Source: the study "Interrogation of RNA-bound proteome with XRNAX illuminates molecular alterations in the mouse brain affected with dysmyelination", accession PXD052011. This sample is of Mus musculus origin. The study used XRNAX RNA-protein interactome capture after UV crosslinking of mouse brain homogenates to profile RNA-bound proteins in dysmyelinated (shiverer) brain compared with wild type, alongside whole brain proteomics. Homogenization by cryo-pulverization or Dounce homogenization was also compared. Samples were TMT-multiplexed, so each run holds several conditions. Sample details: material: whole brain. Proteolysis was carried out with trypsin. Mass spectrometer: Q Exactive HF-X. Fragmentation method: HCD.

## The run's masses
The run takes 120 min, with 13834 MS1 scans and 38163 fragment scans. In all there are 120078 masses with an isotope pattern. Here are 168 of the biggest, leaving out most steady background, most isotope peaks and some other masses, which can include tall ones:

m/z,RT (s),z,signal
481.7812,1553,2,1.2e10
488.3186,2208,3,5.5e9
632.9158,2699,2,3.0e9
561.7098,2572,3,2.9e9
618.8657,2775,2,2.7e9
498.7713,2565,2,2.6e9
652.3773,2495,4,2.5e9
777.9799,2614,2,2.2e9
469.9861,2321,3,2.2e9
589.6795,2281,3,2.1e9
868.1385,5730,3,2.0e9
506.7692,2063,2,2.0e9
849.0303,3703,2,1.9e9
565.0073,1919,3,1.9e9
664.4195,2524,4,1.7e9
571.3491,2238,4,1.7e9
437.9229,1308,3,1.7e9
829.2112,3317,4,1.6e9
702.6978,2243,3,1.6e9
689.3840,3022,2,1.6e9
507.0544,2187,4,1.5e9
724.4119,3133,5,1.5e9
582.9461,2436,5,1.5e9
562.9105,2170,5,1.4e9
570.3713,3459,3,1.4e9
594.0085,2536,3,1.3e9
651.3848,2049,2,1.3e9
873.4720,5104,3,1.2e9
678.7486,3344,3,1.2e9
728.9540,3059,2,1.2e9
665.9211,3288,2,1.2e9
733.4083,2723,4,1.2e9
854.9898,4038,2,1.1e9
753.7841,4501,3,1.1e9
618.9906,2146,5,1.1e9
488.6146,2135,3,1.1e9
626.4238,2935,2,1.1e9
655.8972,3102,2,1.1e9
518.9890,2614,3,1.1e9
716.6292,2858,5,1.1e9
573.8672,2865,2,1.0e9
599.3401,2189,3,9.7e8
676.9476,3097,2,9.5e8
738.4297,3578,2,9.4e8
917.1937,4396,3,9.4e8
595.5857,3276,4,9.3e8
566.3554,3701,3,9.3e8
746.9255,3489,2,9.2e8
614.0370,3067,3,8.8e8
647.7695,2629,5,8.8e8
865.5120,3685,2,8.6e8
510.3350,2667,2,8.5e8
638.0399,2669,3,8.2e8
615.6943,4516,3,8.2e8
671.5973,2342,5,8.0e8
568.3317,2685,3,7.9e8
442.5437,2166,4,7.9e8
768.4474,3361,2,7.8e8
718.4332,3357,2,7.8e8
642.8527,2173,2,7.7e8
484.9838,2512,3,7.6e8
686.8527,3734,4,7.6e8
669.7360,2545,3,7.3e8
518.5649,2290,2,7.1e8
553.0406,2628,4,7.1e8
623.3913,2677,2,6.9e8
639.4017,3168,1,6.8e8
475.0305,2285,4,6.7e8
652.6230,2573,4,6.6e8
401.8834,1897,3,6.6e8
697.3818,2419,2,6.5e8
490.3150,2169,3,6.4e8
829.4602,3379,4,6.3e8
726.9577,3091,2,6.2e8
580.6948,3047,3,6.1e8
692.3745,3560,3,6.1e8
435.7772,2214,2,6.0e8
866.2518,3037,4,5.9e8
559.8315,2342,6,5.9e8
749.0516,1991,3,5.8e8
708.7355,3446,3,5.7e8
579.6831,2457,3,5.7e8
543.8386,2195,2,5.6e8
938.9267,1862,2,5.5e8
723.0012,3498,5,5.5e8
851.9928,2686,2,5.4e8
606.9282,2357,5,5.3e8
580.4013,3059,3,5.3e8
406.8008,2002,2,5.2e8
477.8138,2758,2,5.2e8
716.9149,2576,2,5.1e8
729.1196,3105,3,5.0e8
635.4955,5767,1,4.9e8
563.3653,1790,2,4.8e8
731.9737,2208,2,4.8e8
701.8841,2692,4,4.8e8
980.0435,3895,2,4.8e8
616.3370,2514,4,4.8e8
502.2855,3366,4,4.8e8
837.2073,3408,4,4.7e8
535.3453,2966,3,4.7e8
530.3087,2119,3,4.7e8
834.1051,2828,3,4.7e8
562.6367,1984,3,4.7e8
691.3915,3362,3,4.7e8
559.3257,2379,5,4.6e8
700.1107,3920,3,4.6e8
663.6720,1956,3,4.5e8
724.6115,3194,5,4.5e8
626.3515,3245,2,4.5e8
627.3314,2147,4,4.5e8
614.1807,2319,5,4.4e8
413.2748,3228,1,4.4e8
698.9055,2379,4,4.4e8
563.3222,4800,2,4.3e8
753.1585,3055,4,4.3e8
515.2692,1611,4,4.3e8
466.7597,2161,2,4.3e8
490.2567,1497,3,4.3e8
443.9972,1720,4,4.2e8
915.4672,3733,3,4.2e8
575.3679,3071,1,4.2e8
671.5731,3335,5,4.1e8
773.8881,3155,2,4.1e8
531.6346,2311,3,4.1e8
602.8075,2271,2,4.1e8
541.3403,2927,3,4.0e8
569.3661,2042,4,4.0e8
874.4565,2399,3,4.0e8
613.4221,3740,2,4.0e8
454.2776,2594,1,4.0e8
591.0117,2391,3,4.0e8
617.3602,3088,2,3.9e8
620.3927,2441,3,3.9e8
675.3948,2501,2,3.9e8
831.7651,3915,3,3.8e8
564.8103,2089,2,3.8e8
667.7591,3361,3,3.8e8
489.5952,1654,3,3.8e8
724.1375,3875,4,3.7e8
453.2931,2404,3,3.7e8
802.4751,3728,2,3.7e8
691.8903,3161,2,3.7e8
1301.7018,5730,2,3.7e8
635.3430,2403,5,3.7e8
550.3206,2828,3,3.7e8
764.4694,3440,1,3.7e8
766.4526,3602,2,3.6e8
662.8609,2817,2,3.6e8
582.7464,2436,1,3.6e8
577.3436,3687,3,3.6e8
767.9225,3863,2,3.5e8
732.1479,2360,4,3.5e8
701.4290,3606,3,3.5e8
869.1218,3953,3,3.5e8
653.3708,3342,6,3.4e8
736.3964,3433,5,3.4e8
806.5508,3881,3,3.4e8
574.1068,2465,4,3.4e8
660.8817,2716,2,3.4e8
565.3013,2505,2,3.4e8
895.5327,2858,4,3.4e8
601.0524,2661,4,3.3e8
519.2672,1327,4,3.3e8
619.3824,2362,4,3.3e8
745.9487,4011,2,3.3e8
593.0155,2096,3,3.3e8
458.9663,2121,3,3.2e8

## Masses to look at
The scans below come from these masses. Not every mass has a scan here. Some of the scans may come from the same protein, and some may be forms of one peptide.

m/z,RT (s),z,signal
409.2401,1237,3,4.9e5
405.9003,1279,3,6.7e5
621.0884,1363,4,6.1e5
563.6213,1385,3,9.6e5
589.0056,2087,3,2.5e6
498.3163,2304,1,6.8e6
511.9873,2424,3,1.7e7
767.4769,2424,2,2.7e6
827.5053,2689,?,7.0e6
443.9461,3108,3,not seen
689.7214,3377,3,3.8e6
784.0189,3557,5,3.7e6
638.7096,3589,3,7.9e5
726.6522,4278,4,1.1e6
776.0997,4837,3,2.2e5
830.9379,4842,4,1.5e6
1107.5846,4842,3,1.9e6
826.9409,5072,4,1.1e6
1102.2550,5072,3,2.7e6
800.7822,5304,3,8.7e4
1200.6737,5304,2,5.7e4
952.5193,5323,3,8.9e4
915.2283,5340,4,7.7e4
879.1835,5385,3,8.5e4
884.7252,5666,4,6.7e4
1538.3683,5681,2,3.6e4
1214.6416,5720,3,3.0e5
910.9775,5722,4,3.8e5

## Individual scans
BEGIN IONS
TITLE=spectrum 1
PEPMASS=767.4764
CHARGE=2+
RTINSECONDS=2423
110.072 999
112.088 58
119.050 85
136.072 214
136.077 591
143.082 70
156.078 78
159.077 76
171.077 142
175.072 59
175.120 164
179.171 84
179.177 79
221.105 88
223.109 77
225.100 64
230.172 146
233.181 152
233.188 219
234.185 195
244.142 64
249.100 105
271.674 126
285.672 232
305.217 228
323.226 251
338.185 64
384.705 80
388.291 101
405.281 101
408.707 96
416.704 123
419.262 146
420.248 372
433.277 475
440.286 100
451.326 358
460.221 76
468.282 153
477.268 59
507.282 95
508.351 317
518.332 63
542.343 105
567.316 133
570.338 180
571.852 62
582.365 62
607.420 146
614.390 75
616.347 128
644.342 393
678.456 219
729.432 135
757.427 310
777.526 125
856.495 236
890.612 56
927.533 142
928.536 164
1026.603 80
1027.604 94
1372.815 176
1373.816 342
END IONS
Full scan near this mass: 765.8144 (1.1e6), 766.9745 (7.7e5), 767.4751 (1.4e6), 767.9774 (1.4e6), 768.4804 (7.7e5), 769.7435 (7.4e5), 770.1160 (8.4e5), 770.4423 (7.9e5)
Interpreted peaks:
451.326	y1
508.351	y2
607.420	y3
678.456	y4
777.526	y5
890.612	y6
420.248	b1
507.282	b2
644.342	b3
757.427	b4
856.495	b5
927.533	b6
1026.603	b7
616.347	a3
729.432	a4
338.185	SHL internal
110.072	Imm-H
305.217	cleaved tag
928.536	b6 isotope
1027.604	b7 isotope
Putative IDs:
  (+304.21)-DSHLVAVGK(+304.21) [very strong]
Protein: Deoxyribonuclease-1 (Dnase1, P49183)

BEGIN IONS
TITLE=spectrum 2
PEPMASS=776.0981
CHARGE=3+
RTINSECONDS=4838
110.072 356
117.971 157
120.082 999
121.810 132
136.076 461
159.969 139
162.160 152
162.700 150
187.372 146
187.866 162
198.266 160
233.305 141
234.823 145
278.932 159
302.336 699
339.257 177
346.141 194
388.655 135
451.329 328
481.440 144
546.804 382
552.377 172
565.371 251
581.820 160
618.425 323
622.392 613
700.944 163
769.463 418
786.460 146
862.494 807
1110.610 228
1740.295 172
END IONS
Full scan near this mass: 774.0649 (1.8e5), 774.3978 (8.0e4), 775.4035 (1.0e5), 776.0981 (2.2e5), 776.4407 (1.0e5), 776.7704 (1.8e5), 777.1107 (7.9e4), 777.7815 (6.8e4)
Interpreted peaks:
451.329	y1
565.371	y2
622.392	y3
769.463	y4
618.425	b3
862.494	b5
1110.610	b7
120.082	Imm-F
136.076	Imm-Y
Putative IDs:
  (+304.21)-LSIEDFTAYGGVFGNK(+304.21) [strong]
Protein: V-type proton ATPase subunit S1 (Atp6ap1, Q9R1Q9)

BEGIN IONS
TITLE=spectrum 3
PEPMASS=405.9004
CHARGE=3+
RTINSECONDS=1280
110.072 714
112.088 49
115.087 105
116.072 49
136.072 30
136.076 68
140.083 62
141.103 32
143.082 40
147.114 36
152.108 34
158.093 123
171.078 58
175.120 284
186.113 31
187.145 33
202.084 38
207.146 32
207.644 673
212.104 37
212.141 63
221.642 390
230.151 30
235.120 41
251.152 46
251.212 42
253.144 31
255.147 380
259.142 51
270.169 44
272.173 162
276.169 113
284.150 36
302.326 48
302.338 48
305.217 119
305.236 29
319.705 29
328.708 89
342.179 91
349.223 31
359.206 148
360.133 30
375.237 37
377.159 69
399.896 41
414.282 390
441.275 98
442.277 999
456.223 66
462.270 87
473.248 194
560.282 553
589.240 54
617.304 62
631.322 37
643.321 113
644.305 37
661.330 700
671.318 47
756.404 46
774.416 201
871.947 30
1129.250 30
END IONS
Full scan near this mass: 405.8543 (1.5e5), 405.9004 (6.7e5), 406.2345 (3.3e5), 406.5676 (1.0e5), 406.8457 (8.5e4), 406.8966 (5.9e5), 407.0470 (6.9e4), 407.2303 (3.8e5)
Interpreted peaks:
175.120	y1
272.173	y2
359.206	y3
473.248	y4
560.282	y5
661.330	y6
774.416	y7
442.277	b1
221.642	b1^2
328.708	b3^2
158.093	y1-NH3
255.147	y2-NH3
342.179	y3-NH3
456.223	y4-NH3
643.321	y6-H2O
644.305	y6-NH3
756.404	y7-H2O
319.705	b3-H2O^2
414.282	a1
399.896	precursor-H2O^3
202.084	SN internal
110.072	Imm-H
112.088	Imm-R-NH3
305.217	cleaved tag
Putative IDs:
  (+304.21)-HLTSNSPR [very strong]
Protein: Junction plakoglobin (Jup, Q02257)

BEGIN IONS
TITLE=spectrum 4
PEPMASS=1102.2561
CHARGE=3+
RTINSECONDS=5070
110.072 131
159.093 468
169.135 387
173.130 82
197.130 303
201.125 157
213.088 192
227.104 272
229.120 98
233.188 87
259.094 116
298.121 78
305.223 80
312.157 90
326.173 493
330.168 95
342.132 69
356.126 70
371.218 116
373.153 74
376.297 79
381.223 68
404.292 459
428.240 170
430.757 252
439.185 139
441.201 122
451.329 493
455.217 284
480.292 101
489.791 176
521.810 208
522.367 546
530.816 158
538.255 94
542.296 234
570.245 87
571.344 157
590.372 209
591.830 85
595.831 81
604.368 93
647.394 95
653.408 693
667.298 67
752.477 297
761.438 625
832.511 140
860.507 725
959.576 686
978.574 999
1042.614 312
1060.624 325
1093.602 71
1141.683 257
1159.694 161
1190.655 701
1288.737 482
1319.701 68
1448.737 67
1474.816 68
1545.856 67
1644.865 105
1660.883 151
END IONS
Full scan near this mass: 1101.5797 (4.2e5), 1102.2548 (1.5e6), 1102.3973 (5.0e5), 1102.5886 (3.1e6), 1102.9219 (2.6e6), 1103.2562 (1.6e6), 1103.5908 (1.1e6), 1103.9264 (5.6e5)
Interpreted peaks:
451.329	y1
522.367	y2
653.408	y3
752.477	y4
978.574	y6
489.791	y6^2
1093.602	y7
1190.655	y8
595.831	y8^2
1319.701	y9
1448.737	y10
1644.865	y12
404.292	b1
590.372	b2
647.394	b3
761.438	b4
860.507	b5
959.576	b6
1060.624	b7
1159.694	b8
1288.737	b9
1474.816	b10
1545.856	b11
1660.883	b12
1042.614	b7-H2O
1141.683	b8-H2O
376.297	a1
832.511	a5
169.135	PV-CO internal
173.130	VT-CO internal
197.130	PV internal
201.125	VT internal
213.088	DP internal
227.104	EP internal
229.120	VE internal
259.094	EE internal
312.157	DPV internal
326.173	PVE internal
330.168	TVE internal
342.132	EPD internal
373.153	WAD internal
439.185	EPDP internal
441.201	DPVE internal
455.217	PVEE internal
538.255	PDPEV internal
667.298	PVEEPD internal
159.093	Imm-W
Putative IDs:
  (+304.21)-VWGNVVTVEWADPVEEPDPEVMAK(+304.21) [very strong]
Protein: Heterogeneous nuclear ribonucleoprotein Q (Hnrnpr, Q8VHM5)

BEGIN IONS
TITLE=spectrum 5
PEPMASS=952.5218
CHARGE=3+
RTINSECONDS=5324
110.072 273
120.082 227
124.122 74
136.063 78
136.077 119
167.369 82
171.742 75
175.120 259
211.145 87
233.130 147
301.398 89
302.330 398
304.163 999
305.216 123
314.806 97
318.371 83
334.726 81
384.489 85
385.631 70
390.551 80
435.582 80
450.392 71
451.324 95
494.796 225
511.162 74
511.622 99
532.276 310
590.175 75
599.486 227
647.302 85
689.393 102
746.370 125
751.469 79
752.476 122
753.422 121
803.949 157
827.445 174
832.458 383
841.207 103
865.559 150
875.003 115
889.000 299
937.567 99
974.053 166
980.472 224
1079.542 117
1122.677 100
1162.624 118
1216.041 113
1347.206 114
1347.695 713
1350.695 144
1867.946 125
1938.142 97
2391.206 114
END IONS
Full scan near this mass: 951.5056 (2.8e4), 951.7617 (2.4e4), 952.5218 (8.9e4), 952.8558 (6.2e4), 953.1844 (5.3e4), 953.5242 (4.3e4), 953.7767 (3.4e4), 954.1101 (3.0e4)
Interpreted peaks:
175.120	y1
304.163	y2
532.276	y4
647.302	y5
746.370	y6
980.472	y8
1079.542	y9
1350.695	y12
1867.946	y16
494.796	b6^2
689.393	b9^2
753.422	b10^2
803.949	b11^2
832.458	b12^2
889.000	b13^2
974.053	b15^2
1162.624	b18^2
120.082	Imm-F
136.077	Imm-Y
305.216	cleaved tag
Putative IDs:
  (+304.21)-VAERLDEIFQTGLVAYVDLDER [very strong]
Protein: Heterogeneous nuclear ribonucleoprotein Q (Hnrnpr, Q8VHM5)

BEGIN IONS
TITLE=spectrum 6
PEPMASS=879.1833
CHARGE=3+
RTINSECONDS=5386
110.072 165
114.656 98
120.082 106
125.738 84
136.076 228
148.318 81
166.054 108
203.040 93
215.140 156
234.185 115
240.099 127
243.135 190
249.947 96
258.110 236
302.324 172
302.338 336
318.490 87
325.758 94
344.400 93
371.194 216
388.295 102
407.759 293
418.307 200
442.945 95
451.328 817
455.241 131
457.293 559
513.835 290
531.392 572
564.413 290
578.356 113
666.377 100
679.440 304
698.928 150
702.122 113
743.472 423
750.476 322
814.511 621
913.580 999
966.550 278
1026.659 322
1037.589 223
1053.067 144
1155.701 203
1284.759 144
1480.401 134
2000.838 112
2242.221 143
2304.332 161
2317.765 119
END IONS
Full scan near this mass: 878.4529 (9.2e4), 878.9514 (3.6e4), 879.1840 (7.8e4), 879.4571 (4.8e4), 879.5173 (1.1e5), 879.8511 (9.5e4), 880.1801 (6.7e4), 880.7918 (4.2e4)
Interpreted peaks:
451.328	y1
564.413	y2
679.440	y3
750.476	y4
966.550	y6
1037.589	y7
1053.067	y17^2
418.307	b1
531.392	b2
743.472	b4
814.511	b5
913.580	b6
1026.659	b7
1155.701	b8
215.140	LT internal
240.099	EQ-H2O internal
243.135	LE internal
258.110	EQ internal
Putative IDs:
  (+304.21)-LLPDAVLEQLTTASEADIK(+304.21) [very strong]
Protein: U3 small nucleolar RNA-associated protein NOL7 (Nol7, Q9D7Z3)

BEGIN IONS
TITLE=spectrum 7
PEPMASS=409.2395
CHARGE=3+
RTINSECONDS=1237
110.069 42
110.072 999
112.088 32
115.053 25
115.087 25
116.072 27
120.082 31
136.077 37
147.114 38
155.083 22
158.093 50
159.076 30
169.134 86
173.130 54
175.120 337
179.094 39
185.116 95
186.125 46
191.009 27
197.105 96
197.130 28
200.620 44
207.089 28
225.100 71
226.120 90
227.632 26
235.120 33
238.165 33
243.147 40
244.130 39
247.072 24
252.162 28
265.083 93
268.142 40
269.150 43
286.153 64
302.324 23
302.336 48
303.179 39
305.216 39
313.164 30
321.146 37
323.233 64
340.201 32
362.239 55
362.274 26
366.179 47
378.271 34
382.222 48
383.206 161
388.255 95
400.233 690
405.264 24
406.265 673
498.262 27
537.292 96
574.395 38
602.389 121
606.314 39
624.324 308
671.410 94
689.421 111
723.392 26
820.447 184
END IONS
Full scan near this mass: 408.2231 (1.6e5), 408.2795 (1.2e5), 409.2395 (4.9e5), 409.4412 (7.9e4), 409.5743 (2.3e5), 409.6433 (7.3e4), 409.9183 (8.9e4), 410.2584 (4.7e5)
Interpreted peaks:
175.120	y1
303.179	y2
400.233	y3
200.620	y3^2
537.292	y4
269.150	y4^2
624.324	y5
723.392	y6
820.447	y7
406.265	b1
602.389	b3
689.421	b4
158.093	y1-NH3
286.153	y2-NH3
382.222	y3-H2O
383.206	y3-NH3
606.314	y5-H2O
671.410	b4-H2O
378.271	a1
574.395	a3
169.134	PV-CO internal
197.105	SH-CO internal
197.130	PV internal
207.089	SH-H2O internal
225.100	SH internal
226.120	PQ internal
235.120	HP internal
110.072	Imm-H
112.088	Imm-R-NH3
305.216	cleaved tag
Putative IDs:
  (+304.21)-TPVSHPQR [very strong]
Protein: Uncharacterized protein KIAA1671 (Kiaa1671, Q8BRV5)

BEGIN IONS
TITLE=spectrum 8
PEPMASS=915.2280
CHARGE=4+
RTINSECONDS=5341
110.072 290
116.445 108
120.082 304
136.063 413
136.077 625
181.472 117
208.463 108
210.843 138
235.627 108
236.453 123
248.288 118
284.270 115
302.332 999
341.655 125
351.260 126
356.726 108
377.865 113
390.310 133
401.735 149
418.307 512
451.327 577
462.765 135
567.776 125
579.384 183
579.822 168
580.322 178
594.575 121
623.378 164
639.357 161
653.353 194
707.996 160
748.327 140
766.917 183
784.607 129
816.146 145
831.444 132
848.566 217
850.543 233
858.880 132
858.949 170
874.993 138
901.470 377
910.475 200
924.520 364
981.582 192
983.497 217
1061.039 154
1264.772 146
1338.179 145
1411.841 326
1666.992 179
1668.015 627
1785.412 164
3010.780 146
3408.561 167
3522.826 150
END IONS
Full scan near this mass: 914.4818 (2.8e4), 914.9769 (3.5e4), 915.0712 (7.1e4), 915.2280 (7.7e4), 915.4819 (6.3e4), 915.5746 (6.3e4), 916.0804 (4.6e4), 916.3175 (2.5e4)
Interpreted peaks:
451.327	y1
623.378	y3
924.520	y6
462.765	y6^2
401.735	b5^2
579.822	b8^2
653.353	b9^2
766.917	b11^2
831.444	b12^2
910.475	b14^2
901.470	b14-H2O^2
983.497	b15-NH3^2
110.072	Imm-H
120.082	Imm-F
136.077	Imm-Y
580.322	b8^2 isotope
Putative IDs:
  (+304.21)-GVFHGIENFINEASYMSILGM(+15.99)TPGFGDK(+304.21) with an M+2 precursor [weak]
  (+304.21)-GVFHGIENFINEASYM(+15.99)SILGMTPGFGDK(+304.21) with an M+2 precursor [very weak]
Protein: Glutamate dehydrogenase 1, mitochondrial (Glud1, P26443)

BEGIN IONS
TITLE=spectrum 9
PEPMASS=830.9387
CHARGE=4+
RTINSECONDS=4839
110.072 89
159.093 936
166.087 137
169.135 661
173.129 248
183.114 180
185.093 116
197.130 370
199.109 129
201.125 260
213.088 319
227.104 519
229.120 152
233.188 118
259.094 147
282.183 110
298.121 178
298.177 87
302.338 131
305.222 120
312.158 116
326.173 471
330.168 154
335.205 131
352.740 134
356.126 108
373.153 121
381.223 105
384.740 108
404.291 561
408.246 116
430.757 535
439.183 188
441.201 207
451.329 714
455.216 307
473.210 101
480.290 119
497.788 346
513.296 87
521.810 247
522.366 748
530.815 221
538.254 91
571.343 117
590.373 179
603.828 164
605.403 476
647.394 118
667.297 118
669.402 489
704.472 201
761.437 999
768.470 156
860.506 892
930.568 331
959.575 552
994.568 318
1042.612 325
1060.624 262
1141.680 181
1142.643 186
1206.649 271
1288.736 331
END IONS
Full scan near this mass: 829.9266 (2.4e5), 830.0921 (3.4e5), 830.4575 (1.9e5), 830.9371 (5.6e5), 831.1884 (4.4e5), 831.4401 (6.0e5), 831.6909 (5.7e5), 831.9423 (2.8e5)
Relative to scan 4, the neutral mass is about 15.98 Da heavier. Shared peaks include that scan's b3, b4, b5, b6, b7, b9, y1 and y2. Shifted by that mass, divided by the ion's charge: scan 4's y3 to 669.402, y4 to 768.470, y6 to 994.568, y6^2 to 497.788, y8 to 1206.649.
Interpreted peaks:
451.329	y1
522.366	y2
669.402	y3
335.205	y3^2
768.470	y4
384.740	y4^2
994.568	y6
497.788	y6^2
1206.649	y8
603.828	y8^2
404.291	b1
590.373	b2
647.394	b3
761.437	b4
860.506	b5
959.575	b6
1060.624	b7
1288.736	b9
605.403	y3-CH4SO
704.472	y4-CH4SO
352.740	y4-CH4SO^2
930.568	y6-CH4SO
1042.612	b7-H2O
1141.680	b8-H2O
169.135	PV-CO internal
173.129	VT-CO internal
183.114	VT-H2O internal
185.093	DP-CO internal
197.130	PV internal
199.109	EP-CO internal
201.125	VT internal
213.088	DP internal
227.104	EP internal
229.120	VE internal
259.094	EE internal
312.158	DPV internal
326.173	PVE internal
330.168	TVE internal
373.153	WAD internal
441.201	DPVE internal
455.216	PVEE internal
473.210	PEVM(+15.99) internal
538.254	PDPEV internal
159.093	Imm-W
Putative IDs:
  (+304.21)-VWGNVVTVEWADPVEEPDPEVM(+15.99)AK(+304.21) [very strong]
Protein: Heterogeneous nuclear ribonucleoprotein Q (Hnrnpr, Q8VHM5)

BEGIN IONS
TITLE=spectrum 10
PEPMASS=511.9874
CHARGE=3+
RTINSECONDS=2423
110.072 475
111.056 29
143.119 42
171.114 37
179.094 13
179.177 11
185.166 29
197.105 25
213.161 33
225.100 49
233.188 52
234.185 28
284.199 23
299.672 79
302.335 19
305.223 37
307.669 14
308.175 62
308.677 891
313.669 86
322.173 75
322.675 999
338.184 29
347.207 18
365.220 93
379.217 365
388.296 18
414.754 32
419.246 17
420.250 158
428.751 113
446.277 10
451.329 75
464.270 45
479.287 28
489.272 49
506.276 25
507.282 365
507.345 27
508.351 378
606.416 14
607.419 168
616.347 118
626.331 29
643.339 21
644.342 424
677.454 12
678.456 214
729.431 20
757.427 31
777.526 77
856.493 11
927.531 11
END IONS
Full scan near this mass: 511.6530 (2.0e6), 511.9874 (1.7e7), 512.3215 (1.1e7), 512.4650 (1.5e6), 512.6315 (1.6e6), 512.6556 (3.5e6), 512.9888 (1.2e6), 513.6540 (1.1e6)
The same neutral mass as scan 1, in a different charge state and at about the same time. Shared peaks include that scan's b4, b5, b6, y1, y2, y3, y4 and y5.
Interpreted peaks:
451.329	y1
508.351	y2
607.419	y3
678.456	y4
777.526	y5
420.250	b1
507.282	b2
644.342	b3
322.675	b3^2
757.427	b4
379.217	b4^2
856.493	b5
428.751	b5^2
927.531	b6
464.270	b6^2
489.272	b2-H2O
626.331	b3-H2O
313.669	b3-H2O^2
479.287	a2
616.347	a3
729.431	a4
143.119	VA-CO internal
171.114	VA internal
185.166	LV-CO internal
197.105	SH-CO internal
213.161	LV internal
225.100	SH internal
284.199	LVA internal
338.184	SHL internal
110.072	Imm-H
Putative IDs:
  (+304.21)-DSHLVAVGK(+304.21) [very strong]
Protein: Deoxyribonuclease-1 (Dnase1, P49183)

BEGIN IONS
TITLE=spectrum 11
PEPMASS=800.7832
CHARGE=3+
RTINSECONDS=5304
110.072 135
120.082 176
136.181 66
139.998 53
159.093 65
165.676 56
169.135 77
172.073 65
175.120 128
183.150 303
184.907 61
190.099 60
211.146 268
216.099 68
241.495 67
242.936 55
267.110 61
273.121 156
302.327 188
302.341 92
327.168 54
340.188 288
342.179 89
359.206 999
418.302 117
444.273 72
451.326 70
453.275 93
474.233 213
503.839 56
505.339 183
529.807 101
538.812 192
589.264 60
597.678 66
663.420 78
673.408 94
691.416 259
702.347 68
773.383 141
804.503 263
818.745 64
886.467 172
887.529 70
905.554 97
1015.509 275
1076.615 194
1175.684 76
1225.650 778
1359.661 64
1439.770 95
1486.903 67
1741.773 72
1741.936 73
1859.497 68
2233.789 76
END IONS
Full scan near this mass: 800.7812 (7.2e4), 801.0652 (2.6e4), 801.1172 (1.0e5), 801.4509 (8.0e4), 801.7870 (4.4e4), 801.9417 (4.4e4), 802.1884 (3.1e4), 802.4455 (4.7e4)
Interpreted peaks:
175.120	y1
359.206	y3
474.233	y4
589.264	y5
702.347	y6
773.383	y7
886.467	y8
1015.509	y9
1225.650	y11
418.302	b1
505.339	b2
691.416	b3
804.503	b4
905.554	b5
1076.615	b7
1175.684	b8
342.179	y3-NH3
673.408	b3-H2O
887.529	b5-H2O
663.420	a3
172.073	NG internal
183.150	PI-CO internal
211.146	PI internal
216.099	TN internal
273.121	TNG internal
340.188	PIE internal
453.275	PIEI internal
159.093	Imm-W
Putative IDs:
  (+304.21)-ISWLTNGVPIEIALDDPSR [very strong]
Protein: Neuronal cell adhesion molecule (Nrcam, Q810U4)

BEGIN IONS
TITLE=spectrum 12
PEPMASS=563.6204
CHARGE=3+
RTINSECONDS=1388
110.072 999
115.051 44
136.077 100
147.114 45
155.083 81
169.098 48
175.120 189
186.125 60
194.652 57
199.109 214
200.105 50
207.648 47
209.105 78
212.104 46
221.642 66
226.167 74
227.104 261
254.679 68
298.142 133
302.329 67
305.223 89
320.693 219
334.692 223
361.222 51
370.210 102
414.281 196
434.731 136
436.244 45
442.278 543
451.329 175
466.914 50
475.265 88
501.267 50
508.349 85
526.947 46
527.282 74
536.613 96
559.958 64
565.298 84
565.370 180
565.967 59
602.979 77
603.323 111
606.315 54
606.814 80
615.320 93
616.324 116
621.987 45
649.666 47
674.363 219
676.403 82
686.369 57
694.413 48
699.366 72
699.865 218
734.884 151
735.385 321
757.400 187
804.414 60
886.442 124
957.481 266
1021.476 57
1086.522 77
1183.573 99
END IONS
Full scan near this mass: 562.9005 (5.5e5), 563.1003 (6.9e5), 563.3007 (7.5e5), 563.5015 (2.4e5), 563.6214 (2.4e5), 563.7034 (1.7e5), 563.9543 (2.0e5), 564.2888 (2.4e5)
Interpreted peaks:
175.120	y1
361.222	y3
475.265	y4
603.323	y5
674.363	y6
1021.476	y9
442.278	b1
221.642	b1^2
334.692	b3^2
370.210	b4^2
434.731	b5^2
1086.522	b7
757.400	y7-CH4SO
886.442	y8-CH4SO
957.481	y9-CH4SO
1183.573	y11-CH4SO
414.281	a1
298.142	PEA internal
110.072	Imm-H
Putative IDs:
  (+304.21)-HPEAEM(+15.99)AQNSVR [very strong]
Protein: Junction plakoglobin (Jup, Q02257)

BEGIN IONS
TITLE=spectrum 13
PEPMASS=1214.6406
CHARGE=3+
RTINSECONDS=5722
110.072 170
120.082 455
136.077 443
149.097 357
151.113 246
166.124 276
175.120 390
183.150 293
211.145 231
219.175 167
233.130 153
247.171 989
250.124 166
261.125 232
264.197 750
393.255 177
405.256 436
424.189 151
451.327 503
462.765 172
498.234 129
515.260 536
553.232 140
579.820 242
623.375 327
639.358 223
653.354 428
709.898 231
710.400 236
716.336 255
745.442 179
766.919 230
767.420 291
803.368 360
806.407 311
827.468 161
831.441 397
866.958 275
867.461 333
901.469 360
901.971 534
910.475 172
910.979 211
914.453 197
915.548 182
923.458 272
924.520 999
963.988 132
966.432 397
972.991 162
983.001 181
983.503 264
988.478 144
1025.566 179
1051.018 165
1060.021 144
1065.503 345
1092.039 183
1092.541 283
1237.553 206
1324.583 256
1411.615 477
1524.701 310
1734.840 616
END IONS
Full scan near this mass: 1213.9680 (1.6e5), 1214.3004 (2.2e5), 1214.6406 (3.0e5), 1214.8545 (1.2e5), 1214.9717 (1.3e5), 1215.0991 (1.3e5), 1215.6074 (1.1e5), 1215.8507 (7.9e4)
Interpreted peaks:
451.327	y1
623.375	y3
827.468	y5
924.520	y6
462.765	y6^2
1025.566	y7
910.979	y14^2
745.442	b4
915.548	b6
579.820	b8^2
653.354	b9^2
709.898	b10^2
766.919	b11^2
831.441	b12^2
866.958	b13^2
910.475	b14^2
901.469	b14-H2O^2
901.971	b14-NH3^2
983.001	b15-H2O^2
983.503	b15-NH3^2
1092.039	b17-H2O^2
1092.541	b17-NH3^2
110.072	Imm-H
120.082	Imm-F
136.077	Imm-Y
710.400	b10^2 isotope
767.420	b11^2 isotope
867.461	b13^2 isotope
Putative IDs:
  (+304.21)-GVFHGIENFINEASYMSILGMTPGFGDK(+304.21) with an M+2 precursor [very strong]
Protein: Glutamate dehydrogenase 1, mitochondrial (Glud1, P26443)

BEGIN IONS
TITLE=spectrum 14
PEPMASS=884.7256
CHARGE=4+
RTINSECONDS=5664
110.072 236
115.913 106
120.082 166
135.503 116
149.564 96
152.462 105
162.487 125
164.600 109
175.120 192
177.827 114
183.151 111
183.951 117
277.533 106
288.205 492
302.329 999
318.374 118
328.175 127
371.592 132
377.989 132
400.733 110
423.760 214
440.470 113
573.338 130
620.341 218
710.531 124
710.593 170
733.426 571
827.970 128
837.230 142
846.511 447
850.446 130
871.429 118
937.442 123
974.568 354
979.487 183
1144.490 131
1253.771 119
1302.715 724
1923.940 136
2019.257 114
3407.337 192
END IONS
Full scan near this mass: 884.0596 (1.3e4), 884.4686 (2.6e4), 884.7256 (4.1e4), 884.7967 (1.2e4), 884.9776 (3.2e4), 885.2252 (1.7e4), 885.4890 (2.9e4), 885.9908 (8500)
Interpreted peaks:
175.120	y1
288.205	y2
573.338	y5
850.446	y7
979.487	y8
1302.715	y11
620.341	b2
733.426	b3
846.511	b4
974.568	b5
Putative IDs:
  (+304.21)-WELLQQVNTSTGTNNLEPLLENYIGDLR with an M+1 precursor [moderate]
  (+304.21)-WELLQQVN(+0.98)TSTGTNNLEPLLENYIGDLR [very weak]
  (+304.21)-WELLQQVNTSTGTNN(+0.98)LEPLLENYIGDLR [very weak]
  (+304.21)-WELLQQVNTSTGTN(+0.98)NLEPLLENYIGDLR [very weak]

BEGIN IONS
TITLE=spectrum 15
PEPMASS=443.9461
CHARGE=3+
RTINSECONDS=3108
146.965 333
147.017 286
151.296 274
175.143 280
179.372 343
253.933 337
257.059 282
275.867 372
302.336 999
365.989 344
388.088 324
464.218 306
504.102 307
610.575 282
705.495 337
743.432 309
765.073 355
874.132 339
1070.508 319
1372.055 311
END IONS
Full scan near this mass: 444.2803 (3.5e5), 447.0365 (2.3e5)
Interpreted peaks: nothing assigned
Putative IDs: unknown

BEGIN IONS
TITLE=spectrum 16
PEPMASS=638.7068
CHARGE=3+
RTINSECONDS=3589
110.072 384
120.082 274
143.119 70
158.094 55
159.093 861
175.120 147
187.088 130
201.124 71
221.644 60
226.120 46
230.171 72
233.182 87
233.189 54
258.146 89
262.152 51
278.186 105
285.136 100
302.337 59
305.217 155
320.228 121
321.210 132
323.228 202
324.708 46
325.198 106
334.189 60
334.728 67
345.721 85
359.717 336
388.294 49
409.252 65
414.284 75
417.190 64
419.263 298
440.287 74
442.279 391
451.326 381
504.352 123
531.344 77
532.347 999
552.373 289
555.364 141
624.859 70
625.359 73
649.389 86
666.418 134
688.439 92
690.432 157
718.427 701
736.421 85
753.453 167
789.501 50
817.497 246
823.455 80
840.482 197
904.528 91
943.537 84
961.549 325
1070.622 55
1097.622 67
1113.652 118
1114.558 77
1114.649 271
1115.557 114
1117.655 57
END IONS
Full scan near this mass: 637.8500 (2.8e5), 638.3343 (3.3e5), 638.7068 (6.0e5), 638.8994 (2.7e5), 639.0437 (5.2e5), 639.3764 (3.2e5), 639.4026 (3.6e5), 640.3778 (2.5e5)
Interpreted peaks:
451.326	y1
552.373	y2
666.418	y3
753.453	y4
840.482	y5
1097.622	y8
419.263	b1
532.347	b2
718.427	b3
817.497	b4
904.528	b5
961.549	b6
649.389	y3-NH3
324.708	y3-H2O^2
325.198	y3-NH3^2
736.421	y4-NH3
823.455	y5-NH3
943.537	b6-H2O
504.352	a2
690.432	a3
789.501	a4
201.124	LS internal
258.146	SGL internal
159.093	Imm-W
305.217	cleaved tag
Putative IDs:
  (+304.21)-NIWVSGLSSNTK(+304.21) [very strong]
Protein: SAFB-like transcription modulator (Sltm, Q8CH25)

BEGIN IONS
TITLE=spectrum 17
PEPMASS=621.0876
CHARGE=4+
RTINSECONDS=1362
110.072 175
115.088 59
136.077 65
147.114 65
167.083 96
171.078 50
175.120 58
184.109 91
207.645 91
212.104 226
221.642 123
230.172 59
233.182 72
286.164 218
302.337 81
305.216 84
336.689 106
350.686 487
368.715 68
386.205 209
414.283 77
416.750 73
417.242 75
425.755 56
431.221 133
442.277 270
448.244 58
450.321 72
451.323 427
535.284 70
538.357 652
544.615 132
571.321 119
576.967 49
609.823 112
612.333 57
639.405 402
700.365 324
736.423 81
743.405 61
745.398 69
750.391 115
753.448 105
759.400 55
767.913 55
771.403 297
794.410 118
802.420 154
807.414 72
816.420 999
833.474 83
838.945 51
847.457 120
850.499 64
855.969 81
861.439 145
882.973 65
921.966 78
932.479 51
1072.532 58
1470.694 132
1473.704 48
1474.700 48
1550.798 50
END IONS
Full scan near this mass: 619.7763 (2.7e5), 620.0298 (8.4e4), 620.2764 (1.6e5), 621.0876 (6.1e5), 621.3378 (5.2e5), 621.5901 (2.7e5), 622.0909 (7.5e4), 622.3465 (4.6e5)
Interpreted peaks:
451.323	y1
538.357	y2
639.405	y3
753.448	y4
850.499	y5
425.755	y5^2
855.969	y13^2
442.277	b1
221.642	b1^2
571.321	b2
286.164	b2^2
700.365	b3
350.686	b3^2
771.403	b4
386.205	b4^2
609.823	b8^2
759.400	b11^2
816.420	b12^2
544.615	b12^3
576.967	b13^3
921.966	b14^2
736.423	y4-NH3
368.715	y4-NH3^2
833.474	y5-NH3
416.750	y5-H2O^2
417.242	y5-NH3^2
847.457	y13-NH3^2
882.973	y14-NH3^2
750.391	b11-H2O^2
807.414	b12-H2O^2
414.283	a1
743.405	a4
184.109	NP-CO internal
212.104	NP internal
448.244	PGHR internal
110.072	Imm-H
305.216	cleaved tag
Putative IDs:
  (+304.21)-HEEAPGHRPTTNPNTSK(+304.21) [moderate]

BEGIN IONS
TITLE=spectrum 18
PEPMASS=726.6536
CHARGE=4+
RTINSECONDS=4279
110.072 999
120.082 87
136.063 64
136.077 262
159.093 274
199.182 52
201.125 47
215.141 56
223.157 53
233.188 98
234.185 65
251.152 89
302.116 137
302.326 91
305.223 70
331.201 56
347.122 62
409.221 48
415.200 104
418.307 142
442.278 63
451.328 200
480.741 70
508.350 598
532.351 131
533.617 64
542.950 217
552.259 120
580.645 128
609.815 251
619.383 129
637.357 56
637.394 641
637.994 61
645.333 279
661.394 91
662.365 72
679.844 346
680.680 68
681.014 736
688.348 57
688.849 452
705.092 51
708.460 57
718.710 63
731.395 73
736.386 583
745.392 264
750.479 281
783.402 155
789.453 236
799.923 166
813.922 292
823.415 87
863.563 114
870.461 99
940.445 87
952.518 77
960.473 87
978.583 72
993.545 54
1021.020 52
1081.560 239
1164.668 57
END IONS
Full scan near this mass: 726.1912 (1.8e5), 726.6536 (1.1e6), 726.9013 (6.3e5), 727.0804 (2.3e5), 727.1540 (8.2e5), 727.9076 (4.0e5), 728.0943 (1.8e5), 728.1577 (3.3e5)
Interpreted peaks:
451.328	y1
508.350	y2
637.394	y3
750.479	y4
863.563	y5
978.583	y6
1164.668	y7
418.307	b1
532.351	b2
661.394	b3
789.453	b4
952.518	b5
1081.560	b6
609.815	b7^2
645.333	b8^2
688.849	b9^2
745.392	b10^2
813.922	b11^2
542.950	b11^3
870.461	b12^2
580.645	b12^3
1021.020	b14^2
681.014	b14^3
718.710	b15^3
619.383	y3-H2O
679.844	b9-H2O^2
736.386	b10-H2O^2
201.125	SI internal
223.157	IH-CO internal
251.152	IH internal
302.116	WD internal
409.221	HASI internal
415.200	LWD internal
552.259	HLWD internal
110.072	Imm-H
136.077	Imm-Y
159.093	Imm-W
Putative IDs:
  (+304.21)-LNEQYEHASIHLWDLLEGK(+304.21) [very strong]
Protein: Caprin-1 (Caprin1, Q60865)

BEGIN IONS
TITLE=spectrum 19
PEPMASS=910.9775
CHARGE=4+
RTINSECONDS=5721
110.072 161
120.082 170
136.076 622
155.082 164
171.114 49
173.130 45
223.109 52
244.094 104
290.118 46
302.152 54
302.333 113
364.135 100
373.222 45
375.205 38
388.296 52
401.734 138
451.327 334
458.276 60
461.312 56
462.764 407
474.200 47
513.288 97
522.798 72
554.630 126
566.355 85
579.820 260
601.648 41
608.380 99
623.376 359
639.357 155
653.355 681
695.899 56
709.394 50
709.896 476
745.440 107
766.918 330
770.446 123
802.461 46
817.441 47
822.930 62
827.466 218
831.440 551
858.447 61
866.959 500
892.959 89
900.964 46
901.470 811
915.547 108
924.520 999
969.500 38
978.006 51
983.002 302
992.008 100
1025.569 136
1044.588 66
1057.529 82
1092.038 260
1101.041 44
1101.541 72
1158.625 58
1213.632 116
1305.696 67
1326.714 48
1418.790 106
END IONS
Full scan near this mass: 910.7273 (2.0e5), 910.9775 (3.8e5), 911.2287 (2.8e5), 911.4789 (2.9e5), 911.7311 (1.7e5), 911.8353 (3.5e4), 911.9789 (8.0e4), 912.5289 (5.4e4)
Interpreted peaks:
451.327	y1
566.355	y2
623.376	y3
770.446	y4
827.466	y5
924.520	y6
462.764	y6^2
1025.569	y7
513.288	y7^2
1213.632	y9
1326.714	y10
461.312	b2
608.380	b3
745.440	b4
373.222	b4^2
802.461	b5
401.734	b5^2
915.547	b6
458.276	b6^2
1044.588	b7
522.798	b7^2
1158.625	b8
579.820	b8^2
1305.696	b9
653.355	b9^2
1418.790	b10
709.896	b10^2
766.918	b11^2
831.440	b12^2
866.959	b13^2
992.008	b15^2
1057.529	b16^2
1101.041	b17^2
822.930	b12-NH3^2
858.447	b13-NH3^2
901.470	b14-H2O^2
983.002	b15-H2O^2
1092.038	b17-H2O^2
155.082	PG internal
171.114	GI internal
244.094	EN internal
290.118	GMT internal
302.152	PGF internal
375.205	NFI internal
474.200	PGFGD internal
110.072	Imm-H
120.082	Imm-F
136.076	Imm-Y
1101.541	b17^2 isotope
Putative IDs:
  (+304.21)-GVFHGIENFINEASYMSILGMTPGFGDK(+304.21) with an M+1 precursor [very strong]
Protein: Glutamate dehydrogenase 1, mitochondrial (Glud1, P26443)

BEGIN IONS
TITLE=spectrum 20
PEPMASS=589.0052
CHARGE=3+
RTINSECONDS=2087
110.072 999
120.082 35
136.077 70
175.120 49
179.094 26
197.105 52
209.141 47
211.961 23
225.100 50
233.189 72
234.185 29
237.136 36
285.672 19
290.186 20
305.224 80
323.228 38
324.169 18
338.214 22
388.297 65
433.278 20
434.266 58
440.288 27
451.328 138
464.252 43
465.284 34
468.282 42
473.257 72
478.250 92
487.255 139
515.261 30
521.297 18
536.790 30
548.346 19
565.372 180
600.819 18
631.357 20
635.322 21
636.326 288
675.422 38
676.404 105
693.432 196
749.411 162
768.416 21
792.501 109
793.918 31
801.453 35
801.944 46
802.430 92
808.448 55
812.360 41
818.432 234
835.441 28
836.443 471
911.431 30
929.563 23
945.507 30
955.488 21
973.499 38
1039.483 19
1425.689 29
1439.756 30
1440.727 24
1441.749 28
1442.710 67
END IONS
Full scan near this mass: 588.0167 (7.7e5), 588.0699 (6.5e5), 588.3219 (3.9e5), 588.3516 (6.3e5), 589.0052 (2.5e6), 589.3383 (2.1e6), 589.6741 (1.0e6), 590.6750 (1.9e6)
Interpreted peaks:
451.328	y1
565.372	y2
693.432	y3
792.501	y4
929.563	y5
465.284	y5^2
434.266	b1
521.297	b2
636.326	b3
749.411	b4
836.443	b5
973.499	b6
487.255	b6^2
536.790	b7^2
600.819	b8^2
548.346	y2-NH3
675.422	y3-H2O
676.404	y3-NH3
818.432	b5-H2O
955.488	b6-H2O
478.250	b6-H2O^2
808.448	a5
945.507	a6
197.105	SH-CO internal
209.141	HV-CO internal
225.100	SH internal
237.136	HV internal
324.169	SHV internal
110.072	Imm-H
Putative IDs:
  (+304.21)-ESDLSHVQNK(+304.21) [very strong]
Protein: Heterogeneous nuclear ribonucleoprotein Q (Hnrnpr, Q8VHM5)

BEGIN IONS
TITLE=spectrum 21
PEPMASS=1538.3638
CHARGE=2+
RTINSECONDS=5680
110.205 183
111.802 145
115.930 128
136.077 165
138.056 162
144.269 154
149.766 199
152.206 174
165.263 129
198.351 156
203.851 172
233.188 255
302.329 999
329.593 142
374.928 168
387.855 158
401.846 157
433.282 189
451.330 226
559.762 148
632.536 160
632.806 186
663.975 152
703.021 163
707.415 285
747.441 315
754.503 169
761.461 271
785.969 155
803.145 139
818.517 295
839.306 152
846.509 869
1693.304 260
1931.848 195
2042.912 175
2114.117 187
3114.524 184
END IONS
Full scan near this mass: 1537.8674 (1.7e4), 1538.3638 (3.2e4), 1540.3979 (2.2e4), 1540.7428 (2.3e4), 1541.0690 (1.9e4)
Interpreted peaks:
761.461	y3
433.282	b1
747.441	b5
846.509	b6
2114.117	y15-H2O
136.077	Imm-Y
Putative IDs:
  (+304.21)-QGLSGVPILSEEELSLLDEFYK(+304.21) with an M+1 precursor [weak]
Protein: Caprin-1 (Caprin1, Q60865), if the peptide is right

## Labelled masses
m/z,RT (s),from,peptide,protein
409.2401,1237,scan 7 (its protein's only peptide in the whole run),(+304.21)-TPVSHPQR,Kiaa1671 (rests on one peptide)
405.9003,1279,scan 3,(+304.21)-HLTSNSPR,Jup
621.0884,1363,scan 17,(+304.21)-HEEAPGHRPTTNPNTSK(+304.21) (uncertain),-
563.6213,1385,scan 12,(+304.21)-HPEAEM(+15.99)AQNSVR,Jup
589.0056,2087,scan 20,(+304.21)-ESDLSHVQNK(+304.21),Hnrnpr
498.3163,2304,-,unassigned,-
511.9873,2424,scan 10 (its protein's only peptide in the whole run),(+304.21)-DSHLVAVGK(+304.21),Dnase1 (rests on one peptide)
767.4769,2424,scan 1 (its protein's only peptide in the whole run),(+304.21)-DSHLVAVGK(+304.21),Dnase1 (rests on one peptide)
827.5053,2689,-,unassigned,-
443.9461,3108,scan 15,unassigned,-
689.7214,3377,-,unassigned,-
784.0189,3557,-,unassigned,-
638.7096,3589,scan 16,(+304.21)-NIWVSGLSSNTK(+304.21),Sltm
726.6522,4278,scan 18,(+304.21)-LNEQYEHASIHLWDLLEGK(+304.21),Caprin1
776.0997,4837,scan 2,(+304.21)-LSIEDFTAYGGVFGNK(+304.21),Atp6ap1
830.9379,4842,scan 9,(+304.21)-VWGNVVTVEWADPVEEPDPEVM(+15.99)AK(+304.21),Hnrnpr
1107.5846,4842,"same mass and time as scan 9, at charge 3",(+304.21)-VWGNVVTVEWADPVEEPDPEVM(+15.99)AK(+304.21),Hnrnpr
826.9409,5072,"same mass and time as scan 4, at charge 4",(+304.21)-VWGNVVTVEWADPVEEPDPEVMAK(+304.21),Hnrnpr
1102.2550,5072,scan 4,(+304.21)-VWGNVVTVEWADPVEEPDPEVMAK(+304.21),Hnrnpr
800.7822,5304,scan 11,(+304.21)-ISWLTNGVPIEIALDDPSR,Nrcam
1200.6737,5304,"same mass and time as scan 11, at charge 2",(+304.21)-ISWLTNGVPIEIALDDPSR,Nrcam
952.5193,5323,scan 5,(+304.21)-VAERLDEIFQTGLVAYVDLDER,Hnrnpr
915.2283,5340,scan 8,(+304.21)-GVFHGIENFINEASYMSILGM(+15.99)TPGFGDK(+304.21) with an M+2 precursor (site uncertain),Glud1
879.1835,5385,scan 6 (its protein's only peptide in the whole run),(+304.21)-LLPDAVLEQLTTASEADIK(+304.21),Nol7 (rests on one peptide)
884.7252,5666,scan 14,(+304.21)-WELLQQVNTSTGTNNLEPLLENYIGDLR with an M+1 precursor (uncertain),-
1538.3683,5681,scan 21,(+304.21)-QGLSGVPILSEEELSLLDEFYK(+304.21) with an M+1 precursor (uncertain),"Caprin1, if the peptide is right"
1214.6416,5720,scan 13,(+304.21)-GVFHGIENFINEASYMSILGMTPGFGDK(+304.21) with an M+2 precursor,Glud1
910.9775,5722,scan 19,(+304.21)-GVFHGIENFINEASYMSILGMTPGFGDK(+304.21) with an M+1 precursor,Glud1

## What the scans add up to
- Scans 3 and 12: 2 peptides of Junction plakoglobin (Jup, Q02257). These scans cover residues 360-367 and 466-477 of its 745 residues.
- Scans 4, 5, 9 and 20: 3 peptides of Heterogeneous nuclear ribonucleoprotein Q (Hnrnpr, Q8VHM5). These scans cover residues 42-63, 85-94 and 316-339 of its 632 residues.